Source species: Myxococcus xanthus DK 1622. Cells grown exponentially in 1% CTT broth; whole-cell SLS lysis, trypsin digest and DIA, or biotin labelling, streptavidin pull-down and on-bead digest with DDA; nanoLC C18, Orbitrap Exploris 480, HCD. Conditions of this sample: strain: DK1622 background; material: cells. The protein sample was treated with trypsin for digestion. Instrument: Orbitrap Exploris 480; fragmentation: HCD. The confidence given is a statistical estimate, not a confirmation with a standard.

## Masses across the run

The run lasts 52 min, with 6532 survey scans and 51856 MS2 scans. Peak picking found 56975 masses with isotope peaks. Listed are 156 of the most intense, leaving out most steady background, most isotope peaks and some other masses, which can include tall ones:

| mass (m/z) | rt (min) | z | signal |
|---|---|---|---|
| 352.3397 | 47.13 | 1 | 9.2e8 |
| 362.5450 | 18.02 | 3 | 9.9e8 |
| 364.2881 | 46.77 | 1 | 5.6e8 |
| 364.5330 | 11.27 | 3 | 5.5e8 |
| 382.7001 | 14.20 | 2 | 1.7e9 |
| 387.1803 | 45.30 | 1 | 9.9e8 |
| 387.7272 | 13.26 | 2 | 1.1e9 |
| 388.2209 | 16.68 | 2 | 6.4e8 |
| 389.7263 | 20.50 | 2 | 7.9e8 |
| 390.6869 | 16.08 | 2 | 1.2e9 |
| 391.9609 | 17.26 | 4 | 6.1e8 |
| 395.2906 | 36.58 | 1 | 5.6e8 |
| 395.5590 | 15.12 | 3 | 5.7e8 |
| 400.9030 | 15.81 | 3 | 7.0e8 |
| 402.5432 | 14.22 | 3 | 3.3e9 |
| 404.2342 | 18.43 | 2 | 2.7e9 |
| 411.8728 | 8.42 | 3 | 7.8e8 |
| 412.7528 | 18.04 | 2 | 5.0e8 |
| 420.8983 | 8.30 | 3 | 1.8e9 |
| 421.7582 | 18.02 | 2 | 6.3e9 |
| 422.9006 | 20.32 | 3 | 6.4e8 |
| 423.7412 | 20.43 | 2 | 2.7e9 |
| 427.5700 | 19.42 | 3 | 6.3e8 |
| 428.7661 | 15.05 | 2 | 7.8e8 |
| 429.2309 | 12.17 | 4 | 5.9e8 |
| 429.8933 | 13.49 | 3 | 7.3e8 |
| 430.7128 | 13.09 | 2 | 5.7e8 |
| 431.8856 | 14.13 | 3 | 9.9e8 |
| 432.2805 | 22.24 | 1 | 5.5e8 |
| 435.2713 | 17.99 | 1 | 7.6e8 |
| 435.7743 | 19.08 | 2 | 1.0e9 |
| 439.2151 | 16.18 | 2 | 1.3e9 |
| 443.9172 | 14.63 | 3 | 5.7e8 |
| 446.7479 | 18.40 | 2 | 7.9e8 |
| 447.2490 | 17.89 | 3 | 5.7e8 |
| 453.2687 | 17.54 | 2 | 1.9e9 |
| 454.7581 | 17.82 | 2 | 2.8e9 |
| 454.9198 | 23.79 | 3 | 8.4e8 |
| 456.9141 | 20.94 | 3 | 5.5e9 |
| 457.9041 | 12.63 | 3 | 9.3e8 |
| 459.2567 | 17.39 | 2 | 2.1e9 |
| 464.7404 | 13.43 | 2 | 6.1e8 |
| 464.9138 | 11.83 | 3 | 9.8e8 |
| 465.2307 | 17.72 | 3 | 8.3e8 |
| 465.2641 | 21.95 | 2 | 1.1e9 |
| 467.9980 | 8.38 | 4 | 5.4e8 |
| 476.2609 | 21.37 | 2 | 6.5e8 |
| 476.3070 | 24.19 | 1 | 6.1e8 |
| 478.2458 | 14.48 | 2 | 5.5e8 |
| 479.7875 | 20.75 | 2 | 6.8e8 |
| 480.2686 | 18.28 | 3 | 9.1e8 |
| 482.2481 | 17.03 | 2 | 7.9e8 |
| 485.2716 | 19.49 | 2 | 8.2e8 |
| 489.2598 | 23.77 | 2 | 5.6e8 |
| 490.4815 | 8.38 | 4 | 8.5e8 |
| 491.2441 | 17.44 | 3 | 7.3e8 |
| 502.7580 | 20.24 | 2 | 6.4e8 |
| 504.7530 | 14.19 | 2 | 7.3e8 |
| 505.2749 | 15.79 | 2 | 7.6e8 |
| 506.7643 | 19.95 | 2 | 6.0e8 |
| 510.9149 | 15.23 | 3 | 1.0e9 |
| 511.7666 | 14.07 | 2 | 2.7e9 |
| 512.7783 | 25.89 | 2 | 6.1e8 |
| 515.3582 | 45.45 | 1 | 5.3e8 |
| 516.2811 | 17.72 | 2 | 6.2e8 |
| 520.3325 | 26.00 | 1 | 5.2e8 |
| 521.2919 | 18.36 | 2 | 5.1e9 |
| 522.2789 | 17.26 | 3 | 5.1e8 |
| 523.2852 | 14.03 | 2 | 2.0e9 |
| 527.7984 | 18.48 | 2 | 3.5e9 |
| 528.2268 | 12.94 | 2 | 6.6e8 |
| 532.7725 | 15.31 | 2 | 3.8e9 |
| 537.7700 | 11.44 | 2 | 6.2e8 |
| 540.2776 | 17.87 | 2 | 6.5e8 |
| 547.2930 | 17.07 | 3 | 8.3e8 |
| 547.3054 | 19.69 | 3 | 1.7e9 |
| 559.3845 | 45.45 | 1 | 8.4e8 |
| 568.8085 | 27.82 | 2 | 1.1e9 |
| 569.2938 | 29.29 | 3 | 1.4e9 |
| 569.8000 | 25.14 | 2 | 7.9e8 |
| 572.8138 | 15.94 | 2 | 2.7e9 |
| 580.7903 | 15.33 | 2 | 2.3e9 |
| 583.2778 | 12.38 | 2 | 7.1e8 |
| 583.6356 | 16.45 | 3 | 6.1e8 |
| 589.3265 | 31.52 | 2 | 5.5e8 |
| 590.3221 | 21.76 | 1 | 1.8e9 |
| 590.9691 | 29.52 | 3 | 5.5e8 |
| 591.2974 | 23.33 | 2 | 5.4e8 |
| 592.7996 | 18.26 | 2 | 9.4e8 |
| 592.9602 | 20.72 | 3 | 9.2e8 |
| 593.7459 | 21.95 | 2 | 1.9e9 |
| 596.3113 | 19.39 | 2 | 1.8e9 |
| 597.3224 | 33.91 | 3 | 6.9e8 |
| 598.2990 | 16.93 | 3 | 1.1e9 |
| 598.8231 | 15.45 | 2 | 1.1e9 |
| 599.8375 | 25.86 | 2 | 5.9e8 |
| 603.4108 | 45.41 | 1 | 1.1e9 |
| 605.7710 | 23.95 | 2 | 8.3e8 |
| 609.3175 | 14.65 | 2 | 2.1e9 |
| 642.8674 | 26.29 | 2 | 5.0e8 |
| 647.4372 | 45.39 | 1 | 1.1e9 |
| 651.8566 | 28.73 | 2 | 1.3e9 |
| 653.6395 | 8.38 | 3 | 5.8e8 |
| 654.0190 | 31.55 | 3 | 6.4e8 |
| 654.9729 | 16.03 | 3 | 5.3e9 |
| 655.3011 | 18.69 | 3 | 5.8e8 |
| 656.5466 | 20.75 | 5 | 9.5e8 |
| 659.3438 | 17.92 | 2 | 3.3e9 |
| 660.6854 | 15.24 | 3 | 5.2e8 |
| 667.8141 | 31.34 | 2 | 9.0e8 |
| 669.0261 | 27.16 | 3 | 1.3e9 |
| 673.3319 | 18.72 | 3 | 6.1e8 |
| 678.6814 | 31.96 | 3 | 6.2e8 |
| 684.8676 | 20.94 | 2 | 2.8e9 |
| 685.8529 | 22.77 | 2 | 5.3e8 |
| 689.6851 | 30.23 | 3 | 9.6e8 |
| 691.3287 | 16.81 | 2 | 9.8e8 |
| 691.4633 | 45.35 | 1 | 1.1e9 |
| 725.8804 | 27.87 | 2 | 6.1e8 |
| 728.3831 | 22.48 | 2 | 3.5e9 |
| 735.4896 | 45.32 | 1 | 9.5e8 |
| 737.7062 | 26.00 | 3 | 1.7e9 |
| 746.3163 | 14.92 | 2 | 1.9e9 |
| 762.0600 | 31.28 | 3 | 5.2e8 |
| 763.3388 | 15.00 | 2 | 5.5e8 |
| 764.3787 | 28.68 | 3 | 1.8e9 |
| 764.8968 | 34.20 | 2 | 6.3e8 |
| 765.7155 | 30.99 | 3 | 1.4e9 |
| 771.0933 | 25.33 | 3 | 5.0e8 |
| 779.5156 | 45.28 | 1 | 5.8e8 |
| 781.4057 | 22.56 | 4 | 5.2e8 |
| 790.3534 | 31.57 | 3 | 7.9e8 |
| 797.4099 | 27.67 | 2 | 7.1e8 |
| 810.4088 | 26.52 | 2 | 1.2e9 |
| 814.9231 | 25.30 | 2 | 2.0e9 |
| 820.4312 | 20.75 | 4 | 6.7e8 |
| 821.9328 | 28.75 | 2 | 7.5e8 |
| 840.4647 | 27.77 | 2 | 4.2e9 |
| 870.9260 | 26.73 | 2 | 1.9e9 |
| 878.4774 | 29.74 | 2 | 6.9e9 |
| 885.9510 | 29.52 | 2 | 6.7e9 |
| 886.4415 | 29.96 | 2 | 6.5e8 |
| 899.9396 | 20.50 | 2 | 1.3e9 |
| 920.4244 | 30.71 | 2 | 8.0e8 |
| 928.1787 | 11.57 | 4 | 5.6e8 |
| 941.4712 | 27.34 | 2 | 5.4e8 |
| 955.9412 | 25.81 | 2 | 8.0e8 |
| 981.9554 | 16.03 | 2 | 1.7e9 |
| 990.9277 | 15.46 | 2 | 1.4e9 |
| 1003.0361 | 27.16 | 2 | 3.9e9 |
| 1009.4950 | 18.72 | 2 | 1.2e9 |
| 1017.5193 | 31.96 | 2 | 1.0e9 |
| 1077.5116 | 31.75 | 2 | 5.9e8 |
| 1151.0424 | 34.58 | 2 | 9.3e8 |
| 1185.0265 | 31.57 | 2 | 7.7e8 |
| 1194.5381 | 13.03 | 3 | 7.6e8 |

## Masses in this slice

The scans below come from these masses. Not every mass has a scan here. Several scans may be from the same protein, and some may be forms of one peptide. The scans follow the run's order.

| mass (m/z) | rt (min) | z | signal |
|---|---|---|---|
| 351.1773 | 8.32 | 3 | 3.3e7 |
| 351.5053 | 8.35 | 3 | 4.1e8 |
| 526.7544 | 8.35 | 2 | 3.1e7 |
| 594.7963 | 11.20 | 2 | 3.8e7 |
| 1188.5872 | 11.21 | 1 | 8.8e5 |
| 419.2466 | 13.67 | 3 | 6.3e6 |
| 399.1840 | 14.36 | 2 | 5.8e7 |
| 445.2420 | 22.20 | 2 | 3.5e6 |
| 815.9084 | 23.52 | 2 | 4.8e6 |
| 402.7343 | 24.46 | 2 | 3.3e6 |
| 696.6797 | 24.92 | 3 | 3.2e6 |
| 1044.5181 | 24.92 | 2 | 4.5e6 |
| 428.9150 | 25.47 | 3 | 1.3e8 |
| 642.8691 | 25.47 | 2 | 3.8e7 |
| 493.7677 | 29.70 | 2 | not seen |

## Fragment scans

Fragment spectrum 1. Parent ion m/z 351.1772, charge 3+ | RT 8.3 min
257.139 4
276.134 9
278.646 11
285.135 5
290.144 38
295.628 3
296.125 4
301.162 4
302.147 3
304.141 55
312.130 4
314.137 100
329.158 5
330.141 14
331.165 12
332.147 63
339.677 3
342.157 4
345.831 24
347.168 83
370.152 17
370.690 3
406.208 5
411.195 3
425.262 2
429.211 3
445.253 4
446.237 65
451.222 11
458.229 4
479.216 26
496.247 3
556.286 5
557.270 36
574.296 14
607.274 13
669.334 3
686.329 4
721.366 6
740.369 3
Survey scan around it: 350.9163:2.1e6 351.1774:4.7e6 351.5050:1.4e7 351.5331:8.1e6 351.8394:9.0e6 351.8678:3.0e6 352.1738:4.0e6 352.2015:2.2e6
Top candidate: HGHFQVNGR - 0.90
Source protein: Small ribosomal subunit protein uS4A (rpsD1, Q1D749)
Fragment matches: 445.25 is y4, 332.15 is b3, 479.22 is b4, 607.27 is b5, 304.14 is b5²⁺, 329.16 is y3-NH3, 556.29 is y5-NH3, 278.65 is y5-NH3²⁺, 314.14 is b3-H2O, 295.63 is b5-NH3²⁺, 451.22 is a4, 257.14 is internal-HF-CO, 276.13 is internal-FQ, 285.14 is internal-HF, 342.16 is internal-GHF

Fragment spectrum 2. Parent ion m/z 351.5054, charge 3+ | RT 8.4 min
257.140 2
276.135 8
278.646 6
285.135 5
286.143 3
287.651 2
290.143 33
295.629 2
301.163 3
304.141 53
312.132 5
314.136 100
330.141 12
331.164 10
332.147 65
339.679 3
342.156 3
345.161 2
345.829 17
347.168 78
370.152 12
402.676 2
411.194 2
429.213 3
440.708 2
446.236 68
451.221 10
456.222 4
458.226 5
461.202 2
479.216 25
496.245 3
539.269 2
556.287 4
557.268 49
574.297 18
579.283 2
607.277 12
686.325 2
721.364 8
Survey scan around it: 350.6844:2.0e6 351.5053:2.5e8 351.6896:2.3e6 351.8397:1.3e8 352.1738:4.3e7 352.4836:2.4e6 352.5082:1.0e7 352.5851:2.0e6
Against scan 1, the neutral mass is about 0.98 Da heavier. Recurring here: scan 1's b3, b4, b5 and b5²⁺. Shifted by that mass: scan 1's y4 to 446.24.
Top candidate: HGHFQVN[+0.9840]GR - 0.75
Source protein: Small ribosomal subunit protein uS4A (rpsD1, Q1D749), if the peptide is right
Fragment matches: 347.17 is y3, 446.24 is y4, 574.30 is y5, 287.65 is y5²⁺, 721.36 is y6, 458.23 is y8²⁺, 332.15 is b3, 479.22 is b4, 607.28 is b5, 304.14 is b5²⁺, 411.19 is b7²⁺, 330.14 is y3-NH3, 429.21 is y4-NH3, 557.27 is y5-NH3, 314.14 is b3-H2O, 461.20 is b4-H2O, 295.63 is b5-NH3²⁺, 345.16 is b6-NH3²⁺, 402.68 is b7-NH3²⁺, 451.22 is a4, 579.28 is a5, 345.83 is p-NH3³⁺, 257.14 is internal-HF-CO, 276.14 is internal-FQ, 285.14 is internal-HF, 342.16 is internal-GHF

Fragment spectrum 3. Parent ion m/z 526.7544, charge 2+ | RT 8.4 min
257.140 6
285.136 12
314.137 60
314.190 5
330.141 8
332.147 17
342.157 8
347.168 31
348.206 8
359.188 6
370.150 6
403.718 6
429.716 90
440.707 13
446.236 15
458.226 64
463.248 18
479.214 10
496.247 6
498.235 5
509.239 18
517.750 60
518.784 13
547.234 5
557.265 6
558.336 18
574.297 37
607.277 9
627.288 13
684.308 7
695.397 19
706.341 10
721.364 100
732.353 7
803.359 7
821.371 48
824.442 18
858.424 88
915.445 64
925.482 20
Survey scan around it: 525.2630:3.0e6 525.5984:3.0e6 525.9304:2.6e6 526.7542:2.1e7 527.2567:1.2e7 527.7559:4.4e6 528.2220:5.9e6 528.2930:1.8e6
Compared with scan 1, this peptide measures about 0.98 Da heavier. The peaks in common include scan 1's b3, b4 and b5. Moved by the same mass: scan 1's y4 to 446.24.
Top candidate: HGHFQVN[+0.9840]GR - 0.98
Source protein: Small ribosomal subunit protein uS4A (rpsD1, Q1D749)
Fragment matches: 347.17 is y3, 446.24 is y4, 574.30 is y5, 721.36 is y6, 858.42 is y7, 429.72 is y7²⁺, 915.45 is y8, 458.23 is y8²⁺, 332.15 is b3, 479.21 is b4, 607.28 is b5, 706.34 is b6, 821.37 is b7, 330.14 is y3-NH3, 557.27 is y5-NH3, 314.14 is b3-H2O, 803.36 is b7-H2O, 517.75 is p-H2O²⁺, 257.14 is internal-HF-CO, 285.14 is internal-HF, 342.16 is internal-GHF

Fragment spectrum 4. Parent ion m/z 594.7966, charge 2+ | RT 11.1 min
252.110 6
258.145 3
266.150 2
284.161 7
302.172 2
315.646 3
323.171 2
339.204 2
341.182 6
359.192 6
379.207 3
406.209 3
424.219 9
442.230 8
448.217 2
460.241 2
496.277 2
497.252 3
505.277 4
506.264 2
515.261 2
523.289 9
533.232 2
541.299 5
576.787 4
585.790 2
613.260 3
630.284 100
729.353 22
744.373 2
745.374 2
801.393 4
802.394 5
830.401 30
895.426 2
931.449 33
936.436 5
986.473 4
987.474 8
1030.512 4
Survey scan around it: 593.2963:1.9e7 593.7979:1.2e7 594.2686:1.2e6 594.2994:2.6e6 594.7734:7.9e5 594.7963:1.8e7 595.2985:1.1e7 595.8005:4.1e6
Top candidate: GTVTTVPNRED - 0.99
Source protein: Small ribosomal subunit protein uS4A (rpsD1, Q1D749)
Fragment matches: 533.23 is y4, 630.28 is y5, 315.65 is y5²⁺, 729.35 is y6, 830.40 is y7, 931.45 is y8, 1030.51 is y9, 258.15 is b3, 359.19 is b4, 460.24 is b5, 613.26 is y5-NH3, 341.18 is b4-H2O, 442.23 is b5-H2O, 541.30 is b6-H2O, 585.79 is p-H2O²⁺, 284.16 is internal-TVT-H2O, 302.17 is internal-TVT

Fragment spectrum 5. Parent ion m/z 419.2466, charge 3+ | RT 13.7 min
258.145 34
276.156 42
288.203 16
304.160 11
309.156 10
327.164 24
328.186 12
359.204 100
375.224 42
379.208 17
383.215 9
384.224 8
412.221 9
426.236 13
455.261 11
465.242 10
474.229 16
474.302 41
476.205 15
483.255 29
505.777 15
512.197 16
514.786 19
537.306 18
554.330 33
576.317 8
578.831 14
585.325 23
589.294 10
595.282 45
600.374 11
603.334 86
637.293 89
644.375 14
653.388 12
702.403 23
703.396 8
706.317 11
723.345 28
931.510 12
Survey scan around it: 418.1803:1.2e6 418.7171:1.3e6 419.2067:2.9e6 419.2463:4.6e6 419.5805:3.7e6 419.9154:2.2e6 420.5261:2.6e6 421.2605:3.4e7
Top candidate: VKPGTAVEVVEK - 0.99
Source protein: Small ribosomal subunit protein uS4A (rpsD1, Q1D749)
Fragment matches: 276.16 is y2, 375.22 is y3, 603.33 is y5, 702.40 is y6, 931.51 is y9, 514.79 is y10²⁺, 578.83 is y11²⁺, 554.33 is b6, 258.15 is y2-H2O, 585.33 is y5-H2O, 505.78 is y10-H2O²⁺, 537.31 is b6-NH3, 383.22 is b8-NH3²⁺, 327.16 is internal-PGTA, 328.19 is internal-VEV, 384.22 is internal-KPGT, 426.24 is internal-PGTAV

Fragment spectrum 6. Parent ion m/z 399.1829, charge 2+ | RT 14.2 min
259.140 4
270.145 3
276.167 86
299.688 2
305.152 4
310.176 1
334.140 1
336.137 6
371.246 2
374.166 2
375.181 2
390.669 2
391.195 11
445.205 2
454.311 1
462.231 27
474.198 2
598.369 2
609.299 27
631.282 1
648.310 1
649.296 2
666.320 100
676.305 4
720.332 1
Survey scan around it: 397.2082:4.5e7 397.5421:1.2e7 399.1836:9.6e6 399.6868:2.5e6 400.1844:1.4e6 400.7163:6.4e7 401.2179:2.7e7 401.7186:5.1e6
Top candidate: MGFADTR - 0.99
Source protein: Small ribosomal subunit protein uS4A (rpsD1, Q1D749)
Fragment matches: 276.17 is y2, 391.20 is y3, 462.23 is y4, 609.30 is y5, 305.15 is y5²⁺, 666.32 is y6, 336.14 is b3, 259.14 is y2-NH3, 374.17 is y3-NH3, 445.21 is y4-NH3, 648.31 is y6-H2O, 649.30 is y6-NH3, 390.67 is p-NH3²⁺, 334.14 is internal-FAD

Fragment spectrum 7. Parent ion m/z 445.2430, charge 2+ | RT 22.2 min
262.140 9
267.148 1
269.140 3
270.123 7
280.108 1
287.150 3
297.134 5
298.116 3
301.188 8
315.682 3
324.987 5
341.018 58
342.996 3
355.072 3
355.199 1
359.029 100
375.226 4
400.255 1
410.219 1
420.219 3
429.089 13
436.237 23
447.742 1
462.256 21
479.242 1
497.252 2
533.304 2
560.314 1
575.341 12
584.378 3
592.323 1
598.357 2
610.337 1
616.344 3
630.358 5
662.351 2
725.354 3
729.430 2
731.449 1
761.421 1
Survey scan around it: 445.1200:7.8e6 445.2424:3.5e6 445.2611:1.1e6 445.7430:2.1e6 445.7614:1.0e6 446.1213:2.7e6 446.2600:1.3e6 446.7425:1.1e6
Top candidate: QWISLDK - 0.99
Source protein: Small ribosomal subunit protein uS4A (rpsD1, Q1D749)
Fragment matches: 262.14 is y2, 375.23 is y3, 462.26 is y4, 575.34 is y5, 761.42 is y6, 297.13 is b2-H2O, 298.12 is b2-NH3, 410.22 is b3-H2O, 497.25 is b4-H2O, 610.34 is b5-H2O, 287.15 is a2, 436.24 is p-H2O²⁺

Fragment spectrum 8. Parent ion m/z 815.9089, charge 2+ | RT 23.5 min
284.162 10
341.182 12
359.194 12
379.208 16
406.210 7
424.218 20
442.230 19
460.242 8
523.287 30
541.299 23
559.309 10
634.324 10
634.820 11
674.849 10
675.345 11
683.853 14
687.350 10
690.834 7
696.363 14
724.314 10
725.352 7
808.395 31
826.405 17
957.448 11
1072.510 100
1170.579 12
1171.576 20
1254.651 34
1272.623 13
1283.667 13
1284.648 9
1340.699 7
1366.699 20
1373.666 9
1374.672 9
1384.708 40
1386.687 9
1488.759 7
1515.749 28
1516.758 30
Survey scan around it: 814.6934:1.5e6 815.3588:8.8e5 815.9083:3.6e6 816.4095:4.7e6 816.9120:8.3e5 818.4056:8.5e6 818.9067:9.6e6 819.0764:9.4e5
Compared with scan 4, the neutral mass is about 442.22 Da heavier. Recurring here: that scan's b4 and b5. Shifted by that mass: that scan's y5 to 1072.51 (y9 here), y6 to 1171.58 (y10 here), y7 to 1272.62 (y11 here), y8 to 1373.67 (y12 here).
Top candidate: GTVTTVPNREDLTMP - 0.99
Source protein: Small ribosomal subunit protein uS4A (rpsD1, Q1D749)
Fragment matches: 1072.51 is y9, 1171.58 is y10, 1272.62 is y11, 1373.67 is y12, 687.35 is y12²⁺, 359.19 is b4, 460.24 is b5, 559.31 is b6, 1170.58 is b11, 1283.67 is b12, 1384.71 is b13, 1515.75 is b14, 957.45 is y8-H2O, 341.18 is b4-H2O, 442.23 is b5-H2O, 541.30 is b6-H2O, 1366.70 is b13-H2O, 683.85 is b13-H2O²⁺, 1374.67 is y12 M+1, 1516.76 is b14 M+1

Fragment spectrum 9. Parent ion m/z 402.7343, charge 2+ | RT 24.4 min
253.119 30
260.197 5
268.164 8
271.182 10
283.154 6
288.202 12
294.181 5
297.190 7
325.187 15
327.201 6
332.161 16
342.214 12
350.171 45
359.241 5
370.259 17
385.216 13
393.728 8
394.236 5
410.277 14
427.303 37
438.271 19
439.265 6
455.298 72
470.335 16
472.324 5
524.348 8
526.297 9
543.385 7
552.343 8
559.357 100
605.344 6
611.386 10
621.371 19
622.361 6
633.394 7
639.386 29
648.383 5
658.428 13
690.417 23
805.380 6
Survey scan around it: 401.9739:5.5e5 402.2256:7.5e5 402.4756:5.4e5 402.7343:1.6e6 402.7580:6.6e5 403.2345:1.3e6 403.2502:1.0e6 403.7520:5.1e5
Top candidate: KVNIPSF - 0.95
Source protein: Small ribosomal subunit protein uS4A (rpsD1, Q1D749)
Fragment matches: 253.12 is y2, 350.17 is y3, 342.21 is b3, 455.30 is b4, 639.39 is b6, 332.16 is y3-H2O, 325.19 is b3-NH3, 438.27 is b4-NH3, 268.16 is b5-NH3²⁺, 621.37 is b6-H2O, 622.36 is b6-NH3, 427.30 is a4, 611.39 is a6, 393.73 is p-H2O²⁺, 327.20 is internal-VNI

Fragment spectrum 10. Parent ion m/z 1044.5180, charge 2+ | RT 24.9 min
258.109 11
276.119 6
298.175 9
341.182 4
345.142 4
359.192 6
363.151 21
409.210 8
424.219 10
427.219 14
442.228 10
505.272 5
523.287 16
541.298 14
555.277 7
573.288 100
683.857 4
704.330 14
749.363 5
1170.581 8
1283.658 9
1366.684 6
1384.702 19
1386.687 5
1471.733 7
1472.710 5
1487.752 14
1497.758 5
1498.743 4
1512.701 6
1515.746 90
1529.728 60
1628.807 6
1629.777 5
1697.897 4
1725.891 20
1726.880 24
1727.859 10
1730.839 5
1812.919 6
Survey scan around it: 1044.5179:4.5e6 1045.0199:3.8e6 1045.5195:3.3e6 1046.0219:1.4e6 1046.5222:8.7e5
Relative to scan 8, the neutral mass is about 457.22 Da heavier. Recurring here: that scan's b4, b11, b12, b13 and b14. Shifted by that mass: scan 8's y9 to 1529.73 (y13 here), y10 to 1628.81 (y14 here).
Top candidate: GTVTTVPNREDLTMPISEQ - 0.99
Source protein: Small ribosomal subunit protein uS4A (rpsD1, Q1D749)
Fragment matches: 276.12 is y2, 363.15 is y3, 573.29 is y5, 704.33 is y6, 1529.73 is y13, 1628.81 is y14, 359.19 is b4, 1170.58 is b11, 1283.66 is b12, 1384.70 is b13, 1515.75 is b14, 1725.89 is b16, 1812.92 is b17, 258.11 is y2-H2O, 345.14 is y3-H2O, 555.28 is y5-H2O, 1512.70 is y13-NH3, 341.18 is b4-H2O, 442.23 is b5-H2O, 541.30 is b6-H2O, 683.86 is b13-H2O²⁺, 1487.75 is a14, 1697.90 is a16, 298.18 is internal-TVP, 427.22 is internal-PISE, 1726.88 is b16 M+1

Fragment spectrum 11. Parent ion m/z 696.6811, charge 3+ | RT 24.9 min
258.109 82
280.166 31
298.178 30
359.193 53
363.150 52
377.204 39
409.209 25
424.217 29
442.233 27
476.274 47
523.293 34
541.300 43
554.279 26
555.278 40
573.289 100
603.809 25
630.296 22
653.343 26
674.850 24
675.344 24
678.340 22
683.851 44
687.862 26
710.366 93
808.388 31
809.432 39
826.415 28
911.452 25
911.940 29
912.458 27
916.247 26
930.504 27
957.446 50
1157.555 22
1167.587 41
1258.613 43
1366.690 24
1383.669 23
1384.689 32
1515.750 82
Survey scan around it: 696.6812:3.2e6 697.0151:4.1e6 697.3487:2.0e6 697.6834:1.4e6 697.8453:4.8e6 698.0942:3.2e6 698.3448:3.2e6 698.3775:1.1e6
The same neutral mass as scan 10, in a different charge state and at about the same time. Recurring here: scan 10's b4, b14, y3 and y5.
Top candidate: GTVTTVPNREDLTMPISEQ - 0.60
Source protein: Small ribosomal subunit protein uS4A (rpsD1, Q1D749), if the peptide is right
Fragment matches: 363.15 is y3, 573.29 is y5, 359.19 is b4, 1515.75 is b14, 258.11 is y2-H2O, 555.28 is y5-H2O, 442.23 is b5-H2O, 541.30 is b6-H2O, 1366.69 is b13-H2O, 683.85 is b13-H2O²⁺, 280.17 is internal-TVP-H2O, 298.18 is internal-TVP

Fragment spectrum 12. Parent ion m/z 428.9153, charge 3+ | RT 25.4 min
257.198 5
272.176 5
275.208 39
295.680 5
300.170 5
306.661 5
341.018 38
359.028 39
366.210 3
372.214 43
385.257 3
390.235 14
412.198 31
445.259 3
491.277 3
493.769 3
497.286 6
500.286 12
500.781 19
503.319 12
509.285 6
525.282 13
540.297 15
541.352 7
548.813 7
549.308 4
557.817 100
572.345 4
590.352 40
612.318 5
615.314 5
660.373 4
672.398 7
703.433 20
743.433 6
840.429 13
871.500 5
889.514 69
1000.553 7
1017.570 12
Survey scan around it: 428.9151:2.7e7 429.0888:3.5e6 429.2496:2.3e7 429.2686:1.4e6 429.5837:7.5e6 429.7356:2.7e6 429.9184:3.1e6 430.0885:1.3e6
Top candidate: GIPQWISLDKK - 0.99
Source protein: Small ribosomal subunit protein uS4A (rpsD1, Q1D749)
Fragment matches: 275.21 is y2, 390.24 is y3, 503.32 is y4, 590.35 is y5, 295.68 is y5²⁺, 703.43 is y6, 889.51 is y7, 445.26 is y7²⁺, 1017.57 is y8, 509.29 is y8²⁺, 557.82 is y9²⁺, 372.21 is y9³⁺, 257.20 is y2-H2O, 572.35 is y5-H2O, 871.50 is y7-H2O, 1000.55 is y8-NH3, 500.29 is y8-H2O²⁺, 500.78 is y8-NH3²⁺, 548.81 is y9-H2O²⁺, 549.31 is y9-NH3²⁺, 272.18 is internal-WI-CO, 300.17 is internal-WI, 412.20 is internal-PQW, 525.28 is internal-IPQW, 612.32 is internal-PQWIS

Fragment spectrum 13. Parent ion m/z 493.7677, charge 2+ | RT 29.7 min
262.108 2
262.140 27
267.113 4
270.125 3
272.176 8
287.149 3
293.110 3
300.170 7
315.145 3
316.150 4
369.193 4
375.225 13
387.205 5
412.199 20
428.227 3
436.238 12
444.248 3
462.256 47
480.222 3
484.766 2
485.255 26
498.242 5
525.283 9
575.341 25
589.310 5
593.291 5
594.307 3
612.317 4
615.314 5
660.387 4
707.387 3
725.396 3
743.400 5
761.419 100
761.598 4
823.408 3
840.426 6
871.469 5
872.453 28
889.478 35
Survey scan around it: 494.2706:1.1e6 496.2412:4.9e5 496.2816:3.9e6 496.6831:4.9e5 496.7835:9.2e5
Against scan 7, the neutral mass is about 97.05 Da heavier. Shared peaks include that scan's y2, y3, y4, y5 and y6.
Top candidate: PQWISLDK - 0.99
Source protein: Small ribosomal subunit protein uS4A (rpsD1, Q1D749)
Fragment matches: 262.14 is y2, 375.23 is y3, 462.26 is y4, 575.34 is y5, 761.42 is y6, 889.48 is y7, 412.20 is b3, 525.28 is b4, 612.32 is b5, 725.40 is b6, 840.43 is b7, 444.25 is y4-H2O, 871.47 is y7-H2O, 872.45 is y7-NH3, 436.24 is y7-H2O²⁺, 594.31 is b5-H2O, 707.39 is b6-H2O, 484.77 is p-H2O²⁺, 485.26 is p-NH3²⁺, 272.18 is internal-WI-CO, 287.15 is internal-QW-CO, 300.17 is internal-WI, 315.15 is internal-QW, 316.15 is internal-SLD, 369.19 is internal-WIS-H2O, 387.21 is internal-WIS, 428.23 is internal-QWI

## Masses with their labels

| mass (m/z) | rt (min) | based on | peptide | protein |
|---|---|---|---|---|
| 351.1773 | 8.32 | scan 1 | HGHFQVNGR | rpsD1 |
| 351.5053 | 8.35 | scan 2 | HGHFQVN[+0.9840]GR (uncertain) | rpsD1, if the peptide is right |
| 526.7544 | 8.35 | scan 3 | HGHFQVN[+0.9840]GR | rpsD1 |
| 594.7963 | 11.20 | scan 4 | GTVTTVPNRED | rpsD1 |
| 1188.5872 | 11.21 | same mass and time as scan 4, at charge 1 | GTVTTVPNRED | rpsD1 |
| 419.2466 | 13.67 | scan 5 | VKPGTAVEVVEK | rpsD1 |
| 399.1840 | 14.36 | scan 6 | MGFADTR | rpsD1 |
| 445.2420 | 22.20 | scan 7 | QWISLDK | rpsD1 |
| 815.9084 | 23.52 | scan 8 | GTVTTVPNREDLTMP | rpsD1 |
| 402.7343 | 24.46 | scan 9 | KVNIPSF | rpsD1 |
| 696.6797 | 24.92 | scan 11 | GTVTTVPNREDLTMPISEQ (uncertain) | rpsD1, if the peptide is right |
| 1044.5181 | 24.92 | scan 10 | GTVTTVPNREDLTMPISEQ | rpsD1 |
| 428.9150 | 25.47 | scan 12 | GIPQWISLDKK | rpsD1 |
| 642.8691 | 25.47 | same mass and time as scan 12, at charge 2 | GIPQWISLDKK | rpsD1 |
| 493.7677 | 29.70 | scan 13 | PQWISLDK | rpsD1 |

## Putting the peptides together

- Scans 1, 3, 4, 5, 6, 7, 8, 9, 10, 12 and 13: 10 peptides of Small ribosomal subunit protein uS4A (rpsD1, Q1D749). These scans cover residues 107-113, 122-137, 139-150, 168-178 and 182-200 of its 208 residues. Scans 2 and 11 may belong here too.